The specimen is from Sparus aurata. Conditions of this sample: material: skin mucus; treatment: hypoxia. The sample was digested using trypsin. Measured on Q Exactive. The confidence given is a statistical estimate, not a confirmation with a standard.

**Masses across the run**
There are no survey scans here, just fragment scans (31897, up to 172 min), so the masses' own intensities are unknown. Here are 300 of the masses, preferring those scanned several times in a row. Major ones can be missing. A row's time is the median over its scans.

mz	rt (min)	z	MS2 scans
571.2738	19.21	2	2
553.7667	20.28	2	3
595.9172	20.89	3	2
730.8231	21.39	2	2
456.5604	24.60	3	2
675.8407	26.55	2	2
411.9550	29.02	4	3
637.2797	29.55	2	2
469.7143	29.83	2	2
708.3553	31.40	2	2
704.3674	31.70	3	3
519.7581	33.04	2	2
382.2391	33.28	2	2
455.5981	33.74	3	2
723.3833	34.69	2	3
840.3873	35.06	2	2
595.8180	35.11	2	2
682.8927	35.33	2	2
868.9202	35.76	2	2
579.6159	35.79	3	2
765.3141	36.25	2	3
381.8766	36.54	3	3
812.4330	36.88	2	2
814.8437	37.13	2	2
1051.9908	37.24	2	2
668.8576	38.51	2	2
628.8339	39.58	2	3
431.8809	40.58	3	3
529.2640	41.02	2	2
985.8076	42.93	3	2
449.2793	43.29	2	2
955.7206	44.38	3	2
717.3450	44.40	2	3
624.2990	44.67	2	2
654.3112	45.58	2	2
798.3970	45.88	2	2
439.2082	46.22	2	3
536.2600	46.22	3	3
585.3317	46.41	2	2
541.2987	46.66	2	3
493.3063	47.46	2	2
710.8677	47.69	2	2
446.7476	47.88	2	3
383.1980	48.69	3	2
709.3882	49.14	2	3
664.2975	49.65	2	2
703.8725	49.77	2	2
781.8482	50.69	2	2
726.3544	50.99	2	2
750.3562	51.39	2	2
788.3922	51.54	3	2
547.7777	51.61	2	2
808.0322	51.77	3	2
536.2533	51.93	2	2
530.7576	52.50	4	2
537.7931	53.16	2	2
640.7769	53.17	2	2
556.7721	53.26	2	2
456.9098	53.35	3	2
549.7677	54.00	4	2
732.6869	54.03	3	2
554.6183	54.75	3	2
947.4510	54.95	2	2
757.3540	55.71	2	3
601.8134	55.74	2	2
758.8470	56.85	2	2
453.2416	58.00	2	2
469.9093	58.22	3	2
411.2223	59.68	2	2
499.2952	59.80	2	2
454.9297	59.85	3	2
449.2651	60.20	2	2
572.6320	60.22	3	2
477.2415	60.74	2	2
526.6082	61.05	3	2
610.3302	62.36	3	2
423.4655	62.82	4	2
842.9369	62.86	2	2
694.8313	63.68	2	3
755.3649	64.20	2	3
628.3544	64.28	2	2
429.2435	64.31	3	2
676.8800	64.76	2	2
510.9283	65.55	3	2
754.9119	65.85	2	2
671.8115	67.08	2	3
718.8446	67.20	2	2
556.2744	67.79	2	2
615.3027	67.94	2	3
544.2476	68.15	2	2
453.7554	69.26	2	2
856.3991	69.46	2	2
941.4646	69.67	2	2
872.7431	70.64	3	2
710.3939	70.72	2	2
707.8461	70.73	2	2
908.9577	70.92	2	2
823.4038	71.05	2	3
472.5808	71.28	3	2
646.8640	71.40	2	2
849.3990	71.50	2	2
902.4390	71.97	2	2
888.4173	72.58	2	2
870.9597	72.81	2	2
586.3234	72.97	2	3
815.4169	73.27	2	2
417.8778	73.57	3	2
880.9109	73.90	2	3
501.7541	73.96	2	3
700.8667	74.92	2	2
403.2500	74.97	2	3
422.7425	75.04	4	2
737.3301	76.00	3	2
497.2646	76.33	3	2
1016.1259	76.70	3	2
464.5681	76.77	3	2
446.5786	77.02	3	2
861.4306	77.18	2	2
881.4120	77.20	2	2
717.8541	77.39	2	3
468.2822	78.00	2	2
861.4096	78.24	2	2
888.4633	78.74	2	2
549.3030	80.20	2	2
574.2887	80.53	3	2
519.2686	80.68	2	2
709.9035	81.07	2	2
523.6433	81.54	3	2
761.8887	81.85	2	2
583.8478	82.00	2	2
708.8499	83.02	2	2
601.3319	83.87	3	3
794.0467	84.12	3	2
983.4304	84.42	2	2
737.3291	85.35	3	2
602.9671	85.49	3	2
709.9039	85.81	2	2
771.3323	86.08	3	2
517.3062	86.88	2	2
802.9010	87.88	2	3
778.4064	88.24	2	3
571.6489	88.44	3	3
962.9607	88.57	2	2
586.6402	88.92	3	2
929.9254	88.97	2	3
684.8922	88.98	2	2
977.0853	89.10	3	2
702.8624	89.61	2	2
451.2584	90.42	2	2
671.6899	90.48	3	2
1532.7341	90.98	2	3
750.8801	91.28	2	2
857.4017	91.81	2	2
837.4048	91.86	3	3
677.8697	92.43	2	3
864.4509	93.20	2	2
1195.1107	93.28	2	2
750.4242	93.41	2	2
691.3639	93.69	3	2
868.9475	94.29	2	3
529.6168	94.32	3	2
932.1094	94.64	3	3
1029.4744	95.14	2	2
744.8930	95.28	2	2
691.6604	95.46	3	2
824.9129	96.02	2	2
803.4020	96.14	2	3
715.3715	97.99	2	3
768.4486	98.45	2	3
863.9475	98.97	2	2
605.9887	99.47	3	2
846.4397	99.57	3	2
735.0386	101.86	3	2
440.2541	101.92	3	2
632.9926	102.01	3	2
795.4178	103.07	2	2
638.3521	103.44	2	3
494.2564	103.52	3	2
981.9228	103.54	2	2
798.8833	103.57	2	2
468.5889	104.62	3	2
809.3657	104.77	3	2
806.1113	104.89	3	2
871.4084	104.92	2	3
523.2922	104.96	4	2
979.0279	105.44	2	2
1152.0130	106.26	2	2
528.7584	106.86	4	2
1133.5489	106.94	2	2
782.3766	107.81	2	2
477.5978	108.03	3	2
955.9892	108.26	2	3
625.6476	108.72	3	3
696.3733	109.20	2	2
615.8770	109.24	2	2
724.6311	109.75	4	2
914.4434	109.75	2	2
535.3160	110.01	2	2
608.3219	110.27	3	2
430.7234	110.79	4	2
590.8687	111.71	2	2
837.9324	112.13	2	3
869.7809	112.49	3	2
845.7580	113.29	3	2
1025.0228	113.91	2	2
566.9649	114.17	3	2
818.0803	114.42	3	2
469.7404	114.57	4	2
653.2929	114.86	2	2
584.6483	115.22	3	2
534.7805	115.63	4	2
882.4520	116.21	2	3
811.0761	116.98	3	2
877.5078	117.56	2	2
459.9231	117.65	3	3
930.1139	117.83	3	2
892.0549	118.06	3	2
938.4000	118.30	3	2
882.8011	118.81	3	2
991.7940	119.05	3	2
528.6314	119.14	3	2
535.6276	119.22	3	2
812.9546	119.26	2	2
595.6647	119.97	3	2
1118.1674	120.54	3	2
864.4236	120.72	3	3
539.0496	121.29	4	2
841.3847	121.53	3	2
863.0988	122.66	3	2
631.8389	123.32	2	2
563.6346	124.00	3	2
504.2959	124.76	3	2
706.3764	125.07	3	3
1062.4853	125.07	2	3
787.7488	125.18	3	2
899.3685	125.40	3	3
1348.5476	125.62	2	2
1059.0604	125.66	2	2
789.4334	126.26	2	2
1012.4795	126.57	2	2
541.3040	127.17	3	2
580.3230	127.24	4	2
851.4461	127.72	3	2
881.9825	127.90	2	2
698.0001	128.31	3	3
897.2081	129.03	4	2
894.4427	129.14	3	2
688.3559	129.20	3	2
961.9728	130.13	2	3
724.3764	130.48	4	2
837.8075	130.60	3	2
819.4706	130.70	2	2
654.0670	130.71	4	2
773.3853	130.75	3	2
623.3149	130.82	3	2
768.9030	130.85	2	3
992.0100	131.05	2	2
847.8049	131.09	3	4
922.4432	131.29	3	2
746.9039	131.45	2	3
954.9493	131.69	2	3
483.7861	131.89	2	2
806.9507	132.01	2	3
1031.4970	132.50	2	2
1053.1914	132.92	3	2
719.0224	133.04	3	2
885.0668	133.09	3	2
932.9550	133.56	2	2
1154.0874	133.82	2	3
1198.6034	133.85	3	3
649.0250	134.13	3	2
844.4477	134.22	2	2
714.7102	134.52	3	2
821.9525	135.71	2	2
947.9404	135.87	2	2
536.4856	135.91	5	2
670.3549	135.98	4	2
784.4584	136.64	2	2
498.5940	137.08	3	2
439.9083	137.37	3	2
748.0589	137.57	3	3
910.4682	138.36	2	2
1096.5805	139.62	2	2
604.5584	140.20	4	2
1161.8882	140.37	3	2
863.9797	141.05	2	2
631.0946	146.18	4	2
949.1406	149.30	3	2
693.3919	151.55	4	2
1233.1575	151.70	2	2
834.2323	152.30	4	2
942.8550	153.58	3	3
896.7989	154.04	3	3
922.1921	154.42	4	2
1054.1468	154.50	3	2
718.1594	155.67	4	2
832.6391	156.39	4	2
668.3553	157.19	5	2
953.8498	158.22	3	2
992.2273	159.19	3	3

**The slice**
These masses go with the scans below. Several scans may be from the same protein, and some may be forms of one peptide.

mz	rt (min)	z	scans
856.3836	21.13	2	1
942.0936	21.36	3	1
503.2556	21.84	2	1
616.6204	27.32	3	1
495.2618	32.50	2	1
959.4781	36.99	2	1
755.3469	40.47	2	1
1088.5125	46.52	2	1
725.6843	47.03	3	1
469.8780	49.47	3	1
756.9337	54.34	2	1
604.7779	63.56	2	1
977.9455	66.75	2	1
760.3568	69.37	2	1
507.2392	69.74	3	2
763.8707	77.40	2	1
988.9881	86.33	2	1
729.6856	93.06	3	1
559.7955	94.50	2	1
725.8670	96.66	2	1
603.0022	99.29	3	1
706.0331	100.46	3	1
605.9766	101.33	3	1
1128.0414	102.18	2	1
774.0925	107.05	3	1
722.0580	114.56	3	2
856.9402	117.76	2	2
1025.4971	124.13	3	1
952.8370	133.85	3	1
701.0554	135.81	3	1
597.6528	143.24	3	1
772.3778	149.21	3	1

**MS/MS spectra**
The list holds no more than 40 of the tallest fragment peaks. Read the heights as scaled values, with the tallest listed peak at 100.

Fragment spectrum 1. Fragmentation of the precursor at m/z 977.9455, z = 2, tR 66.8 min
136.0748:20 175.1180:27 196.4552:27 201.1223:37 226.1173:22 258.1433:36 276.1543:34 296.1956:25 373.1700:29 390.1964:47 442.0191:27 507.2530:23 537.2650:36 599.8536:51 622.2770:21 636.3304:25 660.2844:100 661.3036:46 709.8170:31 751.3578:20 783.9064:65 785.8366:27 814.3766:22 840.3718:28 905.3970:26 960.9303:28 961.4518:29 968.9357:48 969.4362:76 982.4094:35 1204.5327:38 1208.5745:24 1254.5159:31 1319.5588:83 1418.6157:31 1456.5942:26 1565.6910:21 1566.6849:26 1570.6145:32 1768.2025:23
Assignment: EVYREHFQDDVFNEK
ID confidence: very high, 99%
Peak identities: y2 (276.1543), y3 (390.1964), y4 (537.2650), y5 (636.3304), y6 (751.3578), b6 (814.3766), b7 (961.4518), b9 (1204.5327), b10 (1319.5588), b10²⁺ (660.2844), b11 (1418.6157), b11²⁺ (709.8170), b12 (1565.6910), b13²⁺ (840.3718), y2-H2O (258.1433), y3-NH3 (373.1700), a2 (201.1223), prec-H2O²⁺ (968.9357), prec-NH3²⁺ (969.4362), immonium Y (136.0748), b12 iso1 (1566.6849)

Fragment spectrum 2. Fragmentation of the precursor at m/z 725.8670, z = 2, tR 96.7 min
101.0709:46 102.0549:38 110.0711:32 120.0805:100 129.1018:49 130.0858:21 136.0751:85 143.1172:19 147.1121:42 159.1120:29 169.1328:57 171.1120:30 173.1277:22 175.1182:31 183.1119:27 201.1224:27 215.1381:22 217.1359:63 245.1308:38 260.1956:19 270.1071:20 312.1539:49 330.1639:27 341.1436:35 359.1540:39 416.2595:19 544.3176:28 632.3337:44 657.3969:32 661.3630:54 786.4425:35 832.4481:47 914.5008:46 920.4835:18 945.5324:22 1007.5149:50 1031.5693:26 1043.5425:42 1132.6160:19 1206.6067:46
Assignment: LMYEQELQQLR
ID confidence: high, 90%
Peak identities: y1 (175.1182), y3 (416.2595), y4 (544.3176), y5 (657.3969), y6 (786.4425), y7 (914.5008), y8 (1043.5425), y9 (1206.6067), b2 (245.1308), a2 (217.1359), immonium Q (101.0709), immonium E (102.0549), immonium Y (136.0751)

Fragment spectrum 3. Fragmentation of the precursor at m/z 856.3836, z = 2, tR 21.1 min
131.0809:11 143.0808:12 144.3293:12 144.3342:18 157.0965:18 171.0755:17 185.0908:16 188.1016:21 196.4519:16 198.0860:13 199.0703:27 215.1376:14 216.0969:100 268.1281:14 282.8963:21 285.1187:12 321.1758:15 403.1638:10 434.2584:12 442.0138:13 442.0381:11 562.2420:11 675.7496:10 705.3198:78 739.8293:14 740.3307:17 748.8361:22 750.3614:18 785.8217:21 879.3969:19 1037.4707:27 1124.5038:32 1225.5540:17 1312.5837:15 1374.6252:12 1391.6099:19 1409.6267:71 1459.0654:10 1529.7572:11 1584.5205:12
Assignment: NTSPSTSSAENSDLSSK
ID confidence: very high, 99%
Peak identities: y3 (321.1758), y4 (434.2584), y7 (750.3614), y8 (879.3969), y10 (1037.4707), y11 (1124.5038), y12 (1225.5540), y13 (1312.5837), y14 (1409.6267), y14²⁺ (705.3198), y15²⁺ (748.8361), b2 (216.0969), y15-H2O²⁺ (739.8293), y15-NH3²⁺ (740.3307), b2-H2O (198.0860), b2-NH3 (199.0703), b3-H2O (285.1187), a2 (188.1016), int. SP-CO (157.0965), int. SP (185.0908)

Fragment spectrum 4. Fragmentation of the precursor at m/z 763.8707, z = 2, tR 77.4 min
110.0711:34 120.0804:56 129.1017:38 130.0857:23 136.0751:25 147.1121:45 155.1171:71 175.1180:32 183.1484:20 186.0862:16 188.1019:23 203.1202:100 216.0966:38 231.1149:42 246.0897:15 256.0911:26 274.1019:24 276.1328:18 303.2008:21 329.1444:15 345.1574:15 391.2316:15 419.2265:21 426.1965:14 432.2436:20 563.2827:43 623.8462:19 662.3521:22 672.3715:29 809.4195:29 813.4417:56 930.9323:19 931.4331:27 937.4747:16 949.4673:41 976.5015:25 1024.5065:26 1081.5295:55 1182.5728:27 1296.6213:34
Assignment: VMNTGSQFVMEGVK
ID confidence: very high, 99%
Peak identities: y1 (147.1121), y3 (303.2008), y4 (432.2436), y5 (563.2827), y6 (662.3521), y7 (809.4195), y8 (937.4747), y9 (1024.5065), y10 (1081.5295), y11 (1182.5728), y12 (1296.6213), b2 (231.1149), b3 (345.1574), y1-H2O (129.1017), y1-NH3 (130.0857), a2 (203.1202), int. NT-CO (188.1019), int. NT (216.0966), int. MN (246.0897), int. QF (276.1328), immonium F (120.0804)

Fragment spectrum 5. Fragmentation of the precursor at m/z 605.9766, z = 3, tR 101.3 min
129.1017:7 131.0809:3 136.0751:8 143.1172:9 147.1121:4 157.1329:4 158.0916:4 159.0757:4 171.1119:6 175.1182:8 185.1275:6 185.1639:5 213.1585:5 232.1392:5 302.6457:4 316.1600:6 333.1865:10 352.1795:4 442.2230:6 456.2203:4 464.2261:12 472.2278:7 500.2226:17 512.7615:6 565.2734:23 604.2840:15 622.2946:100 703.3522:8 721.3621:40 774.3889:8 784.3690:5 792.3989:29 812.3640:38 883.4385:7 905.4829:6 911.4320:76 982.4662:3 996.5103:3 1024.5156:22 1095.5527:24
Assignment: SAGFHPSGAVLAVGTMTGR
ID confidence: very high, 99%
Peak identities: y1 (175.1182), y2 (232.1392), y3 (333.1865), y4 (464.2261), y5 (565.2734), y6 (622.2946), y7 (721.3621), y8 (792.3989), y9 (905.4829), b2 (159.0757), b5 (500.2226), b9 (812.3640), b10 (911.4320), b10²⁺ (456.2203), b11 (1024.5156), b11²⁺ (512.7615), b12 (1095.5527), y1-NH3 (158.0916), y3-NH3 (316.1600), y6-H2O (604.2840), y6-H2O²⁺ (302.6457), y7-H2O (703.3522), y7-H2O²⁺ (352.1795), y8-H2O (774.3889), a2 (131.0809), a5 (472.2278), a9 (784.3690), a10 (883.4385), int. AV-CO (143.1172), int. LA-CO (157.1329), int. AV (171.1119), int. LA (185.1275), int. VL-CO (185.1639), int. VL (213.1585)

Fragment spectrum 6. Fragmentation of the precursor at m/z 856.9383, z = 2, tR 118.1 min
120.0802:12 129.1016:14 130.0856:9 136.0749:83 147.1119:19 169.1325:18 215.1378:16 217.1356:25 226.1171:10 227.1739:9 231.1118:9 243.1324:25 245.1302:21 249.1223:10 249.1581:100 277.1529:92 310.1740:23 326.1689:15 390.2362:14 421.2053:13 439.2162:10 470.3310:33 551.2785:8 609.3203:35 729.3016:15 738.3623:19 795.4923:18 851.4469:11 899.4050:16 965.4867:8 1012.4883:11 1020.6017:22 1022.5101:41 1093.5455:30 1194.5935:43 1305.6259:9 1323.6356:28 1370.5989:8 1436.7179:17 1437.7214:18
Assignment: YLLETAGNLEGLEYK
ID confidence: very high, 99%
Peak identities: y1 (147.1119), y2 (310.1740), y3 (439.2162), y5 (609.3203), y6 (738.3623), y7 (851.4469), y8 (965.4867), y9 (1022.5101), y10 (1093.5455), y11 (1194.5935), y12 (1323.6356), y13 (1436.7179), b2 (277.1529), b3 (390.2362), y1-H2O (129.1016), y1-NH3 (130.0856), y3-H2O (421.2053), y12-H2O (1305.6259), a2 (249.1581), int. LE-CO (215.1378), int. LL (227.1739), int. LE (243.1324), immonium Y (136.0749), y13 iso1 (1437.7214)

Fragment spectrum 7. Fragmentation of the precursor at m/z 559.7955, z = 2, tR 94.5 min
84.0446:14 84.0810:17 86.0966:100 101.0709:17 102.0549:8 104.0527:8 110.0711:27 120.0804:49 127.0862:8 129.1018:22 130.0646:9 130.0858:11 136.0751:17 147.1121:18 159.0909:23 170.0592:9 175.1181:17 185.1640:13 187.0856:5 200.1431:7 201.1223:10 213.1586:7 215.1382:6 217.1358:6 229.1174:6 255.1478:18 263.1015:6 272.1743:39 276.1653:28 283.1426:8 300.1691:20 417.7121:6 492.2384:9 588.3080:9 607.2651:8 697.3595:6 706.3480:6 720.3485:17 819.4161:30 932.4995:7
Assignment: WLVLDTDTR
ID confidence: very high, 99%
Peak identities: y1 (175.1181), y2 (276.1653), y4 (492.2384), y5 (607.2651), y6 (720.3485), y7 (819.4161), y8 (932.4995), b2 (300.1691), a2 (272.1743), int. LV-CO (185.1640), int. LD-CO (201.1223), int. LV (213.1586), int. LD (229.1174), immonium L/I (86.0966), immonium W (159.0909)

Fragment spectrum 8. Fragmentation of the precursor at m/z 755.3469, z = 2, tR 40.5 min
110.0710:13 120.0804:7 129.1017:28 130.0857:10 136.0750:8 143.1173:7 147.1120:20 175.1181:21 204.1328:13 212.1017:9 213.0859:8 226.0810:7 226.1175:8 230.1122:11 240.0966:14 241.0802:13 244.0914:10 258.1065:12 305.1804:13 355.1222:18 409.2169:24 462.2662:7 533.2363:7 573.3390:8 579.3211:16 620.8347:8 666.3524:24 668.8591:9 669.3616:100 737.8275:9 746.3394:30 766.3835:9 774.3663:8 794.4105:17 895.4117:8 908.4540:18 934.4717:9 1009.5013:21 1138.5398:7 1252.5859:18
Assignment: QEDQTDRDSIFR
ID confidence: low, 55%
Alternative assignments: EQLGAAM[Oxidation]EEEMKK (very low, 5%)
Peak identities for the first candidate: y1 (175.1181), y7 (908.4540), y8 (1009.5013), y10 (1252.5859), b2 (258.1065), b2-H2O (240.0966), b2-NH3 (241.0802), b3-H2O (355.1222), a2 (230.1122), prec-H2O²⁺ (746.3394), immonium F (120.0804)

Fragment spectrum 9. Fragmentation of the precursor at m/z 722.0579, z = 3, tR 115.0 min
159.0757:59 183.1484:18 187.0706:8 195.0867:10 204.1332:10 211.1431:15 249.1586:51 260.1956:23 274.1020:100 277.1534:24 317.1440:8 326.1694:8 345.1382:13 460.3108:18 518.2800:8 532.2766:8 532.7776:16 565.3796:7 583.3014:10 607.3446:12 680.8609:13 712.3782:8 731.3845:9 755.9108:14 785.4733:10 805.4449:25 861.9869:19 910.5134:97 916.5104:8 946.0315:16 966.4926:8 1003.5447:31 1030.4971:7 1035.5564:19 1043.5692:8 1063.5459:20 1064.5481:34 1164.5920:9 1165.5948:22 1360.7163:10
Assignment: SADAPLVVRPDSGNPLDTVLK
ID confidence: very high, 99%
Peak identities: y2 (260.1956), y4 (460.3108), y7 (785.4733), y10 (1043.5692), y14²⁺ (755.9108), y15²⁺ (805.4449), y16²⁺ (861.9869), y17²⁺ (910.5134), y18²⁺ (946.0315), y19²⁺ (1003.5447), b2 (159.0757), b3 (274.1020), b4 (345.1382), a4 (317.1440), int. PL-CO (183.1484), int. AD (187.0706), int. PL (211.1431), int. PLD (326.1694), int. PLVVR (565.3796)

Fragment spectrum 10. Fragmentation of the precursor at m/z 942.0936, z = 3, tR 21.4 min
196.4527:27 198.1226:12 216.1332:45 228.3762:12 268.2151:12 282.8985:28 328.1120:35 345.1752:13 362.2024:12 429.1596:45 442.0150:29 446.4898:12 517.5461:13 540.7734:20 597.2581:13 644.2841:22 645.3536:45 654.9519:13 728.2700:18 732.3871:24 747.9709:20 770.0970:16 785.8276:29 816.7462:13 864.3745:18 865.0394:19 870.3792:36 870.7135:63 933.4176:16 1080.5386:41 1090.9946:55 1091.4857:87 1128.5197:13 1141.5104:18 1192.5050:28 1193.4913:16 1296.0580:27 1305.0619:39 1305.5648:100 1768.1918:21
Assignment: SKPDDTPSDSNQSQQEPNHSPSVQSK
ID confidence: high, 90%
Peak identities: y3 (362.2024), y6 (645.3536), y7 (732.3871), y10 (1080.5386), y10²⁺ (540.7734), y20²⁺ (1090.9946), y21²⁺ (1141.5104), y24²⁺ (1305.0619), y24³⁺ (870.3792), b2 (216.1332), b6 (644.2841), b24²⁺ (1296.0580), y3-NH3 (345.1752), b2-H2O (198.1226), int. PDD (328.1120), int. PDDT (429.1596), y24³⁺ iso1 (870.7135), y24²⁺ iso1 (1305.5648)

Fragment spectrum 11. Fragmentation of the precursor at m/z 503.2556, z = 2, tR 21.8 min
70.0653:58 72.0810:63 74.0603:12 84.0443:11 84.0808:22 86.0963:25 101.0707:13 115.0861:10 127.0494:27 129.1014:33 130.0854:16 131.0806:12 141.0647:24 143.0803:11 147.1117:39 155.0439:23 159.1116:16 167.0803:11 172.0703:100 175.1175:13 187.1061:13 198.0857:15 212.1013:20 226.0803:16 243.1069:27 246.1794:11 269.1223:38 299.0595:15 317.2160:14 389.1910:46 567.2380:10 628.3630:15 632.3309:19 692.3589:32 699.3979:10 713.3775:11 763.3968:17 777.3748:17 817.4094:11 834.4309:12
Assignment: GNAAEM[Oxidation]VAVK
ID confidence: very high, 99%
Peak identities: y1 (147.1117), y2 (246.1794), y3 (317.2160), y6 (692.3589), y7 (763.3968), y8 (834.4309), b2 (172.0703), b3 (243.1069), y1-H2O (129.1014), y1-NH3 (130.0854), y6-CH4SO (628.3630), y7-CH4SO (699.3979), y8-NH3 (817.4094), b2-NH3 (155.0439), b3-NH3 (226.0803), int. AA-CO (115.0861), int. AA (143.0803), immonium V (72.0810), immonium E-H2O (84.0443), immonium K-NH3 (84.0808)

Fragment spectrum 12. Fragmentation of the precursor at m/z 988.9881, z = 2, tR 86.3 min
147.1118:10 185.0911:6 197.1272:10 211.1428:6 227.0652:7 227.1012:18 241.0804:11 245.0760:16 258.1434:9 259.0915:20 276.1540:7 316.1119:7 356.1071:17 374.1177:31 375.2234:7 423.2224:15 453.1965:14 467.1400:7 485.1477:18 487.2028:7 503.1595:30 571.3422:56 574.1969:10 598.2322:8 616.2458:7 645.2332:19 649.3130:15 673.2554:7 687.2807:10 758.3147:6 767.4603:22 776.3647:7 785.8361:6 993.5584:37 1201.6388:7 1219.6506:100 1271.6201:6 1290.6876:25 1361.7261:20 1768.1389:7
Assignment: EDEEIAAPEPEPVPVVEK
ID confidence: very high, 99%
Peak identities: y1 (147.1118), y2 (276.1540), y3 (375.2234), y5 (571.3422), y7 (767.4603), y9 (993.5584), y11 (1219.6506), y12 (1290.6876), y13 (1361.7261), b2 (245.0760), b3 (374.1177), b4 (503.1595), b5 (616.2458), b6 (687.2807), b7 (758.3147), y2-H2O (258.1434), y11-H2O (1201.6388), b2-H2O (227.0652), b3-H2O (356.1071), b4-H2O (485.1477), b5-H2O (598.2322), int. PV (197.1272), int. PE (227.1012), int. EE-H2O (241.0804), int. EE (259.0915), int. PEPV (423.2224), int. PEPE (453.1965), int. DEEI (487.2028), int. PEPEPV (649.3130)

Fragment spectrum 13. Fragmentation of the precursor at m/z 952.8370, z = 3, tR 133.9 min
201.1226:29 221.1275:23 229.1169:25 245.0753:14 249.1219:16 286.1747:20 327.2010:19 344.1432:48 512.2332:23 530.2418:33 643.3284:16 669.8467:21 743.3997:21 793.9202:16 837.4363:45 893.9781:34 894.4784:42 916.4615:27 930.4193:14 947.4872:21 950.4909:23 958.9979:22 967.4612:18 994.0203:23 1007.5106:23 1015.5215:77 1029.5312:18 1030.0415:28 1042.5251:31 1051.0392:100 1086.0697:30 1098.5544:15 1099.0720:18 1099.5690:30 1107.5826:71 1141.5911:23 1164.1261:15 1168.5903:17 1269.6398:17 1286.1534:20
Assignment: SVVEDILANEISTPTGISATC[Carbamidomethyl]RR[Deamidated]PIR
ID confidence: very low, 20%
Alternative assignments: SVVEDILANEISTPTGISATC[Carbamidomethyl]R[Deamidated]RPIR (very low, 20%)
Peak identities for the first candidate: y13²⁺ (743.3997), y14²⁺ (793.9202), y15²⁺ (837.4363), y16²⁺ (893.9781), y18²⁺ (1015.5215), y19²⁺ (1051.0392), y20²⁺ (1107.5826), y21²⁺ (1164.1261), y23²⁺ (1286.1534), b3 (286.1747), b5 (530.2418), b6 (643.3284), y9-H2O (1099.5690), y19-NH3²⁺ (1042.5251), y20-NH3²⁺ (1099.0720), b5-H2O (512.2332), int. IS (201.1226), int. VE (229.1169), int. ED (245.0753), int. VED (344.1432), y16²⁺ iso1 (894.4784)

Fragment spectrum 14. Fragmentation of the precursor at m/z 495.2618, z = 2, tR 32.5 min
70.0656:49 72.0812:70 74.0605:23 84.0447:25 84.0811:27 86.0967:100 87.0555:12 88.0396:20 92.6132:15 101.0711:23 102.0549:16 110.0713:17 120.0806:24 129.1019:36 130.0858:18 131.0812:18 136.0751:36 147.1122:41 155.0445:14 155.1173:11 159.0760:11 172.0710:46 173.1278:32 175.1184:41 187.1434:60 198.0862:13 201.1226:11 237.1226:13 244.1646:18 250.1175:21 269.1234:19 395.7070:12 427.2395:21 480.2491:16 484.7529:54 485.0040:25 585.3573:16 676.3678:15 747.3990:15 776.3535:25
Against scan 11, this peptide measures about 15.99 Da lighter. Shared peaks include scan 11's b2 and y1. Moved by the same mass: scan 11's y6 to 676.3678, y7 to 747.3990.
Assignment: GNAAEMVAVK
ID confidence: high, 90%
Peak identities: y1 (147.1122), y6 (676.3678), y7 (747.3990), b2 (172.0710), y1-H2O (129.1019), y1-NH3 (130.0858), b2-NH3 (155.0445), immonium V (72.0812), immonium E-H2O (84.0447), immonium K-NH3 (84.0811), immonium N (87.0555), immonium E (102.0549)

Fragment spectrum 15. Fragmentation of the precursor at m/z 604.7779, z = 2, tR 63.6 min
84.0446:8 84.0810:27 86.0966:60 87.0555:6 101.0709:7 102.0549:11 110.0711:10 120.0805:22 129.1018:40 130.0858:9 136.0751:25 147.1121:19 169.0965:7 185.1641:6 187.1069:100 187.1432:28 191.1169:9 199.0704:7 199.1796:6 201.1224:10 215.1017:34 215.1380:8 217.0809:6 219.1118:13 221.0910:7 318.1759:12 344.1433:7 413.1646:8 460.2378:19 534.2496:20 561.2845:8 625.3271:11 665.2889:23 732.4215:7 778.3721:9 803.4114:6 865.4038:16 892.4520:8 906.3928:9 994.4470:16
Assignment: DVESLMSEGNK
ID confidence: very high, 99%
Peak identities: y1 (147.1121), y3 (318.1759), y5 (534.2496), y6 (665.2889), y7 (778.3721), y8 (865.4038), y9 (994.4470), b2 (215.1017), b3 (344.1433), y1-H2O (129.1018), y1-NH3 (130.0858), b4-H2O (413.1646), a2 (187.1069), int. ES-H2O (199.0704), int. SL (201.1224), int. ES (217.0809), immonium E-H2O (84.0446), immonium K-NH3 (84.0810), immonium L/I (86.0966), immonium N (87.0555), immonium E (102.0549)

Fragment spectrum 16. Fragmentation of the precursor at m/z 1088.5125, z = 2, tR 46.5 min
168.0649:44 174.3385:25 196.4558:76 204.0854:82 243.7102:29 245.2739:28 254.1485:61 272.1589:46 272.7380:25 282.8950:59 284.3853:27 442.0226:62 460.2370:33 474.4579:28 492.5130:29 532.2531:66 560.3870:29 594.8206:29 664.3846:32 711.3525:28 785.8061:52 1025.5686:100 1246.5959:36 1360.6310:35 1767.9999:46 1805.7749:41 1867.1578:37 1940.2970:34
Assignment: VTAVMNEANGNQTASVESPEK
ID confidence: high, 90%
Peak identities: y4 (460.2370), y12 (1246.5959), y13 (1360.6310), y17 (1805.7749), b3 (272.1589), b3-H2O (254.1485)

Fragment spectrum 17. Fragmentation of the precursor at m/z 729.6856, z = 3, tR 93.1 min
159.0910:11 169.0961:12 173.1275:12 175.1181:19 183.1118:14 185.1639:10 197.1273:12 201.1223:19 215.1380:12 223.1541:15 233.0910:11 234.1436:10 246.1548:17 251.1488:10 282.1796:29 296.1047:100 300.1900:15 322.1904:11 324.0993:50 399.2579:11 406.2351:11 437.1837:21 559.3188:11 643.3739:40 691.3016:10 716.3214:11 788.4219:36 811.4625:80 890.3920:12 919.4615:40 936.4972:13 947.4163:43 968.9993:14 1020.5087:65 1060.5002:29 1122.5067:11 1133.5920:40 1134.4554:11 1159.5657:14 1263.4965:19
Assignment: SPPADTFSSDEELPAPVVSNK
ID confidence: high, 90%
Peak identities: y6 (643.3739), y6²⁺ (322.1904), y8 (811.4625), y8²⁺ (406.2351), b7 (716.3214), b9 (890.3920), b11 (1134.4554), b12 (1263.4965), int. LPA (282.1796)

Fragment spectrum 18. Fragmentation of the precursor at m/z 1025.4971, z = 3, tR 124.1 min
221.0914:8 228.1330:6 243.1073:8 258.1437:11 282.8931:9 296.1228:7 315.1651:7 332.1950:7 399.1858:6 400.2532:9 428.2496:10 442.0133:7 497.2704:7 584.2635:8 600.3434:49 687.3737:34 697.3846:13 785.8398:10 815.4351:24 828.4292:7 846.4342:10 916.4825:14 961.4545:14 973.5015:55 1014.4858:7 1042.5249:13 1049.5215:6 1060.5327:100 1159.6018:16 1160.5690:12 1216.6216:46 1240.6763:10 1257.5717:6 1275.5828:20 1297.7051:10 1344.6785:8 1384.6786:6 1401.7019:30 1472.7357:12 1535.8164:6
Assignment: SGLGLSSLMDAQDPTEAGQGVSGTQSPSQLR
ID confidence: very high, 99%
Peak identities: y5 (600.3434), y6 (687.3737), y7 (815.4351), y8 (916.4825), y9 (973.5015), y10 (1060.5327), y11 (1159.6018), y12 (1216.6216), y13 (1344.6785), y14 (1401.7019), y15 (1472.7357), b3 (258.1437), b4 (315.1651), b5 (428.2496), b9 (846.4342), b10 (961.4545), b13 (1275.5828), y10-H2O (1042.5249), y14-NH3 (1384.6786), b6-H2O (497.2704), b8-H2O (697.3846), b9-H2O (828.4292), b11-H2O (1014.4858), b13-H2O (1257.5717), a5 (400.2532), int. GLG (228.1330), int. GQG (243.1073), int. PTEA (399.1858), int. PTEAGQ (584.2635)

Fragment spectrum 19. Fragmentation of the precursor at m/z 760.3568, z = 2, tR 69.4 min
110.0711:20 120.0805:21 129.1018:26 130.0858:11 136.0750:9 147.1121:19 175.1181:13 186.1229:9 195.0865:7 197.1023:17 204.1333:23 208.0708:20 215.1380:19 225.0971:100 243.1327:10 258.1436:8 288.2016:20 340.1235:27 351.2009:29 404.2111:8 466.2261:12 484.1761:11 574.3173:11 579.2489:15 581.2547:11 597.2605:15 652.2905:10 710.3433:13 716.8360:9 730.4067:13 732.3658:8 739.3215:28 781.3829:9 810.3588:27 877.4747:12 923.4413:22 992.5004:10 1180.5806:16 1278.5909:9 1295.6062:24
Assignment: SHDGSLLASADDFGK
ID confidence: very high, 99%
Peak identities: y1 (147.1121), y2 (204.1333), y3 (351.2009), y4 (466.2261), y5 (581.2547), y6 (652.2905), y7 (739.3215), y8 (810.3588), y9 (923.4413), y12 (1180.5806), y13 (1295.6062), y14²⁺ (716.8360), b2 (225.0971), b3 (340.1235), b5 (484.1761), b6 (597.2605), b7 (710.3433), b8 (781.3829), y1-H2O (129.1018), y1-NH3 (130.0858), y2-H2O (186.1229), b6-H2O (579.2489), a2 (197.1023), int. GSL (258.1436), immonium H (110.0711), immonium F (120.0805)

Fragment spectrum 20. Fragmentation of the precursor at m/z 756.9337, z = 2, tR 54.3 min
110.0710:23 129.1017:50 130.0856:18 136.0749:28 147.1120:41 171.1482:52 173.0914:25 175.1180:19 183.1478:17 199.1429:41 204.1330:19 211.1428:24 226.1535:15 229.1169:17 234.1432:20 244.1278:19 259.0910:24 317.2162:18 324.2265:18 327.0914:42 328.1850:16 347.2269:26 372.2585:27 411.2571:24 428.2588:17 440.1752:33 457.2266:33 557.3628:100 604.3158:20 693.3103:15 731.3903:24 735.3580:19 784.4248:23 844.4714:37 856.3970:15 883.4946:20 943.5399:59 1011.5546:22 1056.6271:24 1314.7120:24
Assignment: VVEEIVIEETPKK
ID confidence: high, 90%
Peak identities: y1 (147.1120), y3 (372.2585), y6 (731.3903), y7 (844.4714), y8 (943.5399), y9 (1056.6271), y11 (1314.7120), b2 (199.1429), b3 (328.1850), b4 (457.2266), y1-H2O (129.1017), y1-NH3 (130.0856), a2 (171.1482)

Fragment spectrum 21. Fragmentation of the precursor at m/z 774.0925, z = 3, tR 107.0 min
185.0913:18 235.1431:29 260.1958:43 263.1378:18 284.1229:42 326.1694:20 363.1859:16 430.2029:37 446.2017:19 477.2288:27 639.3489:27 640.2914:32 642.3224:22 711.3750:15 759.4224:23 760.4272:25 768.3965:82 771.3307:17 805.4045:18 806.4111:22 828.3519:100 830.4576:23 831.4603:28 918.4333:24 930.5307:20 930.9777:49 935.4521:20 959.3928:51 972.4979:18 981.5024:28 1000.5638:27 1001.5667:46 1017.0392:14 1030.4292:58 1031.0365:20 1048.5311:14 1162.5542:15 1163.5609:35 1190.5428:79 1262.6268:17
Assignment: RSADAPLVVRPDSGNPLDTVLK
ID confidence: high, 90%
Peak identities: y2 (260.1958), b4 (430.2029), b7 (711.3750), b12²⁺ (639.3489), b15²⁺ (768.3965), b18²⁺ (930.9777), b19²⁺ (981.5024), b20²⁺ (1031.0365), b19-H2O²⁺ (972.4979), int. DAP (284.1229), int. PLD (326.1694)
Another precursor seems to contribute: SPFNVAVAPTVDLSK, charge 2, m/z 772.92; its peaks: b2 (185.0913), b4 (446.2017), y7 (759.4224), y8 (830.4576), y10 (1000.5638)

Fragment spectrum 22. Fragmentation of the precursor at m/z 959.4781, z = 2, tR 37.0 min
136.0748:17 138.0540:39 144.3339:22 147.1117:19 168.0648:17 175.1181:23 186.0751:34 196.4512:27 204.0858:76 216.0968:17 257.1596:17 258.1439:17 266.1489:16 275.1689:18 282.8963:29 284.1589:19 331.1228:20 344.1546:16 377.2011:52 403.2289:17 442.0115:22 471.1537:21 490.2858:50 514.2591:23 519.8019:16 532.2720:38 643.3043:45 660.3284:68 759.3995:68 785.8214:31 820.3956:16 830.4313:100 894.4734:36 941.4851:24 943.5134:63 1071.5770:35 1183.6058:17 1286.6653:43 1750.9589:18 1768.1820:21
Assignment: LSTSDQSQQLAVQEQQK
ID confidence: very high, 99%
Peak identities: y1 (147.1117), y2 (275.1689), y3 (403.2289), y4 (532.2720), y5 (660.3284), y6 (759.3995), y7 (830.4313), y8 (943.5134), y9 (1071.5770), y11 (1286.6653), y2-H2O (257.1596), y2-NH3 (258.1439), y4-H2O (514.2591), y5-NH3 (643.3043), b3-H2O (284.1589), int. QS (216.0968), int. SDQ (331.1228), int. QSQ (344.1546)

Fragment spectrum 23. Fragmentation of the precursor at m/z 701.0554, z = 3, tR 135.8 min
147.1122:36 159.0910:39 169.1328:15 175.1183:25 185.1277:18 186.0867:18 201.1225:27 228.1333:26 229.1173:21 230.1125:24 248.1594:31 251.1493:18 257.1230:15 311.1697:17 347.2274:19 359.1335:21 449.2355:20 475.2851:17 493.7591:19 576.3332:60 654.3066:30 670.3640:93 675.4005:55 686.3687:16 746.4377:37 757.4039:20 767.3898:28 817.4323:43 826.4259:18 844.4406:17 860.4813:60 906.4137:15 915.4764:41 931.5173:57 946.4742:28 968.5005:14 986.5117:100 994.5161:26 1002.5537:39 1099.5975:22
Assignment: SKLEDIASAALAANAVTQVTK
ID confidence: very high, 98%
Peak identities: y1 (147.1122), y2 (248.1594), y3 (347.2274), y4 (475.2851), y5 (576.3332), y6 (675.4005), y7 (746.4377), y8 (860.4813), y9 (931.5173), y10 (1002.5537), b6 (686.3687), b7 (757.4039), b8 (844.4406), b9 (915.4764), b10 (986.5117), b10²⁺ (493.7591), b11 (1099.5975), b8-H2O (826.4259), b9-H2O²⁺ (449.2355), b10-H2O (968.5005), int. IA (185.1277), int. AN (186.0867), int. VT (201.1225), int. QV (228.1333), int. DI (229.1173), int. TQ (230.1125), int. AAN (257.1230)

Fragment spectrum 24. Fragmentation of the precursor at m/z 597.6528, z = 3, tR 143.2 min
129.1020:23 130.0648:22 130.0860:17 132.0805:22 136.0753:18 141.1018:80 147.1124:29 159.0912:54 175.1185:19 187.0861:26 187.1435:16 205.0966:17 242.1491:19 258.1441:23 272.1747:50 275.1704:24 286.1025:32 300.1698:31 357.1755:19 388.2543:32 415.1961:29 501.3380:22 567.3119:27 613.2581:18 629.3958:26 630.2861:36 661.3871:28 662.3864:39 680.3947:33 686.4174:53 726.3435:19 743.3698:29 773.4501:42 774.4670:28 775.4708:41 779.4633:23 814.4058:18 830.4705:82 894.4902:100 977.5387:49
Assignment: WSIENIAFGSGGALLQK
ID confidence: very high, 98%
Peak identities: y1 (147.1124), y2 (275.1704), y3 (388.2543), y4 (501.3380), y6 (629.3958), y7 (686.4174), y8 (773.4501), y9 (830.4705), y10 (977.5387), b5 (630.2861), b6 (743.3698), b7 (814.4058), y1-H2O (129.1020), y1-NH3 (130.0860), y2-NH3 (258.1441), b5-NH3 (613.2581), b6-NH3 (726.3435), int. FG (205.0966), int. LQ (242.1491), int. IEN (357.1755), immonium W (159.0912)

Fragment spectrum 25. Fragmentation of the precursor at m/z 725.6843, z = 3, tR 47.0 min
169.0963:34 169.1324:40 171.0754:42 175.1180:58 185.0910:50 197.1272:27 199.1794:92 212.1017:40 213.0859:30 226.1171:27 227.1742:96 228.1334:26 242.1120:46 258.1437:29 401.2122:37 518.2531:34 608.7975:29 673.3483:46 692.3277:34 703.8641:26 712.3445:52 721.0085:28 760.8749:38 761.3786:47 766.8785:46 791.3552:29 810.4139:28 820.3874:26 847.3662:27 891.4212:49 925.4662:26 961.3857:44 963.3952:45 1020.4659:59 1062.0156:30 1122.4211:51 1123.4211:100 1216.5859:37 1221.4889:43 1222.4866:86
Assignment: QVYEEAAPAPVEAQQQSSSR
ID confidence: high, 90%
Peak identities: y1 (175.1180), y6 (692.3277), y7 (820.3874), y8 (891.4212), y9 (1020.4659), y11 (1216.5859), y11²⁺ (608.7975), b2 (228.1334), b7 (791.3552)

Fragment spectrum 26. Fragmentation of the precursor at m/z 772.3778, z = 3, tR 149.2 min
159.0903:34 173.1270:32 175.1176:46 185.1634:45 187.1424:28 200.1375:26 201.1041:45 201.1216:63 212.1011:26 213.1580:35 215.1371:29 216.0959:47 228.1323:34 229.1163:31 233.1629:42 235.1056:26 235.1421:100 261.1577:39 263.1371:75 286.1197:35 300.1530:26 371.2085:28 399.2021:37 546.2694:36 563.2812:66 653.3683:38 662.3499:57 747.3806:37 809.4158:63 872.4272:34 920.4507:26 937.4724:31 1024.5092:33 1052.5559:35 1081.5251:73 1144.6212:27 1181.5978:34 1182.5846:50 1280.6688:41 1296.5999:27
Compared with scan 4, this peptide measures about 788.38 Da heavier. Recurring here: that scan's y5, y6, y7, y8, y9 and y10.
Assignment: PMGLFSRVMNTGSQFVMEGVK
ID confidence: high, 90%
Peak identities: y5 (563.2812), y6 (662.3499), y7 (809.4158), y8 (937.4724), y9 (1024.5092), y10 (1081.5251), b3 (286.1197), b4 (399.2021), b5 (546.2694), y8-NH3 (920.4507), a2 (201.1041), a4 (371.2085)

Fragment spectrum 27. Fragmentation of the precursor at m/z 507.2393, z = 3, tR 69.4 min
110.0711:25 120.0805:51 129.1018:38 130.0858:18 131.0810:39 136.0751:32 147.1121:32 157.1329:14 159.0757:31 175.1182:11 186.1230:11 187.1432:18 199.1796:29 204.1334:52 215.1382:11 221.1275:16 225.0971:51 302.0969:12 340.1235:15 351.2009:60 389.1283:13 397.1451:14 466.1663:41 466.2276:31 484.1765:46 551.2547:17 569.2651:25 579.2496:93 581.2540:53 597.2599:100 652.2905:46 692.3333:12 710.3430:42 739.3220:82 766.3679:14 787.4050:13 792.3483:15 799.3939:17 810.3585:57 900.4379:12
Same neutral mass as scan 19, at another charge and at about the same time. The peaks in common include that scan's y1, y2, y3, y4, y5, y6, y7 and y8.
Assignment: SHDGSLLASADDFGK
ID confidence: very high, 99%
Peak identities: y1 (147.1121), y2 (204.1334), y3 (351.2009), y4 (466.2276), y5 (581.2540), y6 (652.2905), y7 (739.3220), y8 (810.3585), b2 (225.0971), b3 (340.1235), b4 (397.1451), b5 (484.1765), b6 (597.2599), b7 (710.3430), y1-H2O (129.1018), y1-NH3 (130.0858), y2-H2O (186.1230), y8-H2O (792.3483), b5-H2O (466.1663), b6-H2O (579.2496), b7-H2O (692.3333), a6 (569.2651), int. AS-CO (131.0810), int. AS (159.0757), int. ADD (302.0969), int. SADD (389.1283), immonium H (110.0711), immonium F (120.0805)

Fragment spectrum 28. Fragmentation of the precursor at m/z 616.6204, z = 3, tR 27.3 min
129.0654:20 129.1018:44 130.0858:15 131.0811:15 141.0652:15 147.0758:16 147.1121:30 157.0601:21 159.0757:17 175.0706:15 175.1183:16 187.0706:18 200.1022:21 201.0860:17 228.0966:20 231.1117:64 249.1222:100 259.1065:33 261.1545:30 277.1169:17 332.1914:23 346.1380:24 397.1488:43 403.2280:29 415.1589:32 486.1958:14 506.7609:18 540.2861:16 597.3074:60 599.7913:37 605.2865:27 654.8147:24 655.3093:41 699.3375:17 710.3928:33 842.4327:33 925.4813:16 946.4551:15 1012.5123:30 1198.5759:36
Assignment: EFSSAQGESSQLGHAANK
ID confidence: very high, 99%
Peak identities: y1 (147.1121), y2 (261.1545), y2²⁺ (131.0811), y3 (332.1914), y4 (403.2280), y5 (540.2861), y6 (597.3074), y7 (710.3928), y9 (925.4813), y10 (1012.5123), y10²⁺ (506.7609), y12 (1198.5759), y12²⁺ (599.7913), y14²⁺ (699.3375), b2 (277.1169), y1-H2O (129.1018), y1-NH3 (130.0858), y13-H2O²⁺ (654.8147), y13-NH3²⁺ (655.3093), b2-H2O (259.1065), b3-H2O (346.1380), a2 (249.1222), int. SA-H2O (141.0652), int. SS-CO (147.0758), int. SS-H2O (157.0601), int. SA (159.0757), int. SS (175.0706), int. GE (187.0706), int. AQ (200.1022)

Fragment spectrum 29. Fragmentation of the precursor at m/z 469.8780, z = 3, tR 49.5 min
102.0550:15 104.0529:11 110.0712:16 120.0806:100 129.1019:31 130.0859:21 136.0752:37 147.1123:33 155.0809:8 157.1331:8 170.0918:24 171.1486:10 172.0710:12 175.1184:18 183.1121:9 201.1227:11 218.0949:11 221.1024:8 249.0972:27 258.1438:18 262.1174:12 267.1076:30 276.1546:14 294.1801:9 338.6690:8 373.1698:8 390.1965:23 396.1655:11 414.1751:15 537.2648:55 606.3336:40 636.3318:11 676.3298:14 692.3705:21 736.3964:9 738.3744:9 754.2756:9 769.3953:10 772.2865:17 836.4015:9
Compared with scan 1, this peptide measures about 547.26 Da lighter. Shared peaks include that scan's y2, y3, y4 and y5. Moved by the same mass: scan 1's b6 to 267.1076 (b2 here), b10 to 772.2865 (b6 here).
Assignment: EHFQDDVFNEK
ID confidence: very high, 99%
Peak identities: y1 (147.1123), y2 (276.1546), y3 (390.1965), y4 (537.2648), y5 (636.3318), b2 (267.1076), b3 (414.1751), b6 (772.2865), y1-H2O (129.1019), y1-NH3 (130.0859), y2-H2O (258.1438), y3-NH3 (373.1698), b2-H2O (249.0972), b3-H2O (396.1655), b6-H2O (754.2756), a1 (102.0550), int. FN (262.1174), immonium H (110.0712), immonium F (120.0806)

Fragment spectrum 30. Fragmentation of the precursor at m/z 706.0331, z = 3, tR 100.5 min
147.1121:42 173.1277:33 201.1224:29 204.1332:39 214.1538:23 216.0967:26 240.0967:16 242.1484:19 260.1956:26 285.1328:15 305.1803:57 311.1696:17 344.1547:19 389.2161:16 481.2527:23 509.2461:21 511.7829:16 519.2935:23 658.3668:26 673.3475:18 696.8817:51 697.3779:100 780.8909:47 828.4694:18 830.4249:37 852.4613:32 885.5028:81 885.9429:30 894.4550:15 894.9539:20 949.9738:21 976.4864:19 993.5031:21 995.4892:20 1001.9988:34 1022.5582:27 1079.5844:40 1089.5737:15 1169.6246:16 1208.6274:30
Assignment: ISQQVSGAHEGGIFSVC[Carbamidomethyl]VLK
ID confidence: very high, 99%
Peak identities: y1 (147.1121), y2 (260.1956), y4 (519.2935), y7 (852.4613), y9 (1022.5582), y9²⁺ (511.7829), y10 (1079.5844), y11 (1208.6274), y12²⁺ (673.3475), y15²⁺ (780.8909), y16²⁺ (830.4249), y17²⁺ (894.4550), y19²⁺ (1001.9988), b2 (201.1224), y17-NH3²⁺ (885.9429), y18-NH3²⁺ (949.9738), b3-H2O (311.1696), b19-H2O²⁺ (976.4864), a2 (173.1277), int. SQ (216.0967), int. SQQ (344.1547), y17²⁺ iso1 (894.9539)

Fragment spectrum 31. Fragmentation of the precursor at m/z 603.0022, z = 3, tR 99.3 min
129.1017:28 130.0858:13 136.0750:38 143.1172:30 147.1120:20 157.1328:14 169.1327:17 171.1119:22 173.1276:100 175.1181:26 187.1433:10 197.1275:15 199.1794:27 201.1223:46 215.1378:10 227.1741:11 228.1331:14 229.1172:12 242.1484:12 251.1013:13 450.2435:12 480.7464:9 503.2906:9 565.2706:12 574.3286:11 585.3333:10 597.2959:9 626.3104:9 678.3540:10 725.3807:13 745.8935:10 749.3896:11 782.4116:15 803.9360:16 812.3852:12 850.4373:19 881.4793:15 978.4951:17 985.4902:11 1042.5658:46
Assignment: TVVQLSHPADMQLVLR
ID confidence: low, 60%
Peak identities: y1 (175.1181), y9 (1042.5658), y14²⁺ (803.9360), b2 (201.1223), y13-NH3²⁺ (745.8935), a2 (173.1276)

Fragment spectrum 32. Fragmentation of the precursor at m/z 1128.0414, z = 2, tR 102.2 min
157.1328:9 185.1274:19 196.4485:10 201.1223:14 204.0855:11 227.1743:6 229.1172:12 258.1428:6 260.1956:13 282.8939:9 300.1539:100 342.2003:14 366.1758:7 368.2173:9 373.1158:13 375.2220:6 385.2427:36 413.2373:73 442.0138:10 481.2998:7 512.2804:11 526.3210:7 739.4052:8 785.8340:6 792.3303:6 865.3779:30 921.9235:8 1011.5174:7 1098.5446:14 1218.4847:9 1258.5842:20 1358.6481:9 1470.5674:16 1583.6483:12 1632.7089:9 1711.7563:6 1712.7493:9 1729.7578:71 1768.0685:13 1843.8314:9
Assignment: ALDILPDC[Carbamidomethyl]VC[Carbamidomethyl]SSANNLHDIK
ID confidence: very high, 99%
Peak identities: y2 (260.1956), y3 (375.2220), y4 (512.2804), y6 (739.4052), y9 (1011.5174), y10 (1098.5446), y11 (1258.5842), y14 (1632.7089), y15 (1729.7578), y15²⁺ (865.3779), y16²⁺ (921.9235), b2 (185.1274), b3 (300.1539), b4 (413.2373), b5 (526.3210), y15-H2O (1711.7563), a2 (157.1328), a4 (385.2427), int. LD-CO (201.1223), int. IL (227.1743), int. LD (229.1172), int. LDI (342.2003), int. LHD (366.1758), int. PDC[Carbamidomethyl] (373.1158), y15-H2O iso1 (1712.7493)

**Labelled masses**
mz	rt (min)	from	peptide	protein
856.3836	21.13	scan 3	NTSPSTSSAENSDLSSK	ZBED4
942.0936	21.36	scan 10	SKPDDTPSDSNQSQQEPNHSPSVQSK	KIF13B
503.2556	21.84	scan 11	GNAAEM[Oxidation]VAVK	SCFD1
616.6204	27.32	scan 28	EFSSAQGESSQLGHAANK	Specifically androgen-regulated gene protein-like (A0A671Y3W9)
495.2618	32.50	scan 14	GNAAEMVAVK	SCFD1
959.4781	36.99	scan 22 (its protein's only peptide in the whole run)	LSTSDQSQQLAVQEQQK	SBNO1 (rests on one peptide)
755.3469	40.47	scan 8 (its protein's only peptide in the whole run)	QEDQTDRDSIFR (uncertain)	NACHT, LRR and PYD domains-containing protein 12-like (A0A671V5G6), if the peptide is right (rests on one peptide)
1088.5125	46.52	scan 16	VTAVMNEANGNQTASVESPEK	MAP1S
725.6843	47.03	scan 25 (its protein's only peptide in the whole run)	QVYEEAAPAPVEAQQQSSSR	TBC1D1 (rests on one peptide)
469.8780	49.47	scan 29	EHFQDDVFNEK	NAMPT
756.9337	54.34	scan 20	VVEEIVIEETPKK	TMPO
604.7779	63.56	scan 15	DVESLMSEGNK	KIF13B
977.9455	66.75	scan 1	EVYREHFQDDVFNEK	NAMPT
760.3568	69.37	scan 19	SHDGSLLASADDFGK	EML2
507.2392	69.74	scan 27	SHDGSLLASADDFGK	EML2
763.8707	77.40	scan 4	VMNTGSQFVMEGVK	SCFD1
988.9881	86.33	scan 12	EDEEIAAPEPEPVPVVEK	TMPO
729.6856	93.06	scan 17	SPPADTFSSDEELPAPVVSNK	TMPO
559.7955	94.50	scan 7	WLVLDTDTR	EML2
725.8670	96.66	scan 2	LMYEQELQQLR	KIF13B
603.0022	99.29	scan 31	TVVQLSHPADMQLVLR (uncertain)	KIF13B, if the peptide is right
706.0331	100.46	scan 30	ISQQVSGAHEGGIFSVC[Carbamidomethyl]VLK	EML2
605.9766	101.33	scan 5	SAGFHPSGAVLAVGTMTGR	EML2
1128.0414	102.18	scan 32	ALDILPDC[Carbamidomethyl]VC[Carbamidomethyl]SSANNLHDIK	CCT8
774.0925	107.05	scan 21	RSADAPLVVRPDSGNPLDTVLK	NAMPT
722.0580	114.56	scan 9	SADAPLVVRPDSGNPLDTVLK	NAMPT
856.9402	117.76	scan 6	YLLETAGNLEGLEYK	NAMPT
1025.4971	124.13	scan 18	SGLGLSSLMDAQDPTEAGQGVSGTQSPSQLR	Specifically androgen-regulated gene protein-like (A0A671Y3W9)
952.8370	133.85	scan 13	SVVEDILANEISTPTGISATC[Carbamidomethyl]RR[Deamidated]PIR (only a guess)	TMPO, if the peptide is right
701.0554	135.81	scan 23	SKLEDIASAALAANAVTQVTK	SCFD1
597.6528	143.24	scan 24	WSIENIAFGSGGALLQK	NAMPT
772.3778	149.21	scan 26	PMGLFSRVMNTGSQFVMEGVK	SCFD1

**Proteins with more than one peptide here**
- Scans 1, 6, 9, 21, 24 and 29: 6 peptides of Nicotinamide phosphoribosyltransferase (NAMPT, A0A671Z1X5). These scans cover residues 84-98, 174-188, 301-322 and 372-388 of its 486 residues.
- Scans 2, 10 and 15: 3 peptides of Kinesin family member 13B (KIF13B, A0A671XLT9). These scans cover residues 201-211, 636-646 and 1632-1657 of its 2050 residues. Scan 31 may belong here too.
- Scans 4, 11, 14, 23 and 26: 4 peptides of Sec1 family domain-containing protein 1 (SCFD1, A0A671V9B9). These scans cover residues 115-135, 205-214 and 506-526 of its 632 residues.
- Scans 5, 7, 19, 27 and 30: 4 peptides of EMAP like 2 (EML2, A0A671WED7). These scans cover residues 435-454, 573-600 and 732-746 of its 799 residues.
- Scans 12, 17 and 20: 3 peptides of Thymopoietin b (TMPO, A0A671VAU6). These scans cover residues 53-73, 168-185 and 207-219 of its 370 residues. Scan 13 may belong here too.
- Scans 18 and 28: 2 peptides of Specifically androgen-regulated gene protein-like (LOC115584679, A0A671Y3W9). These scans cover residues 456-486 and 500-517 of its 569 residues.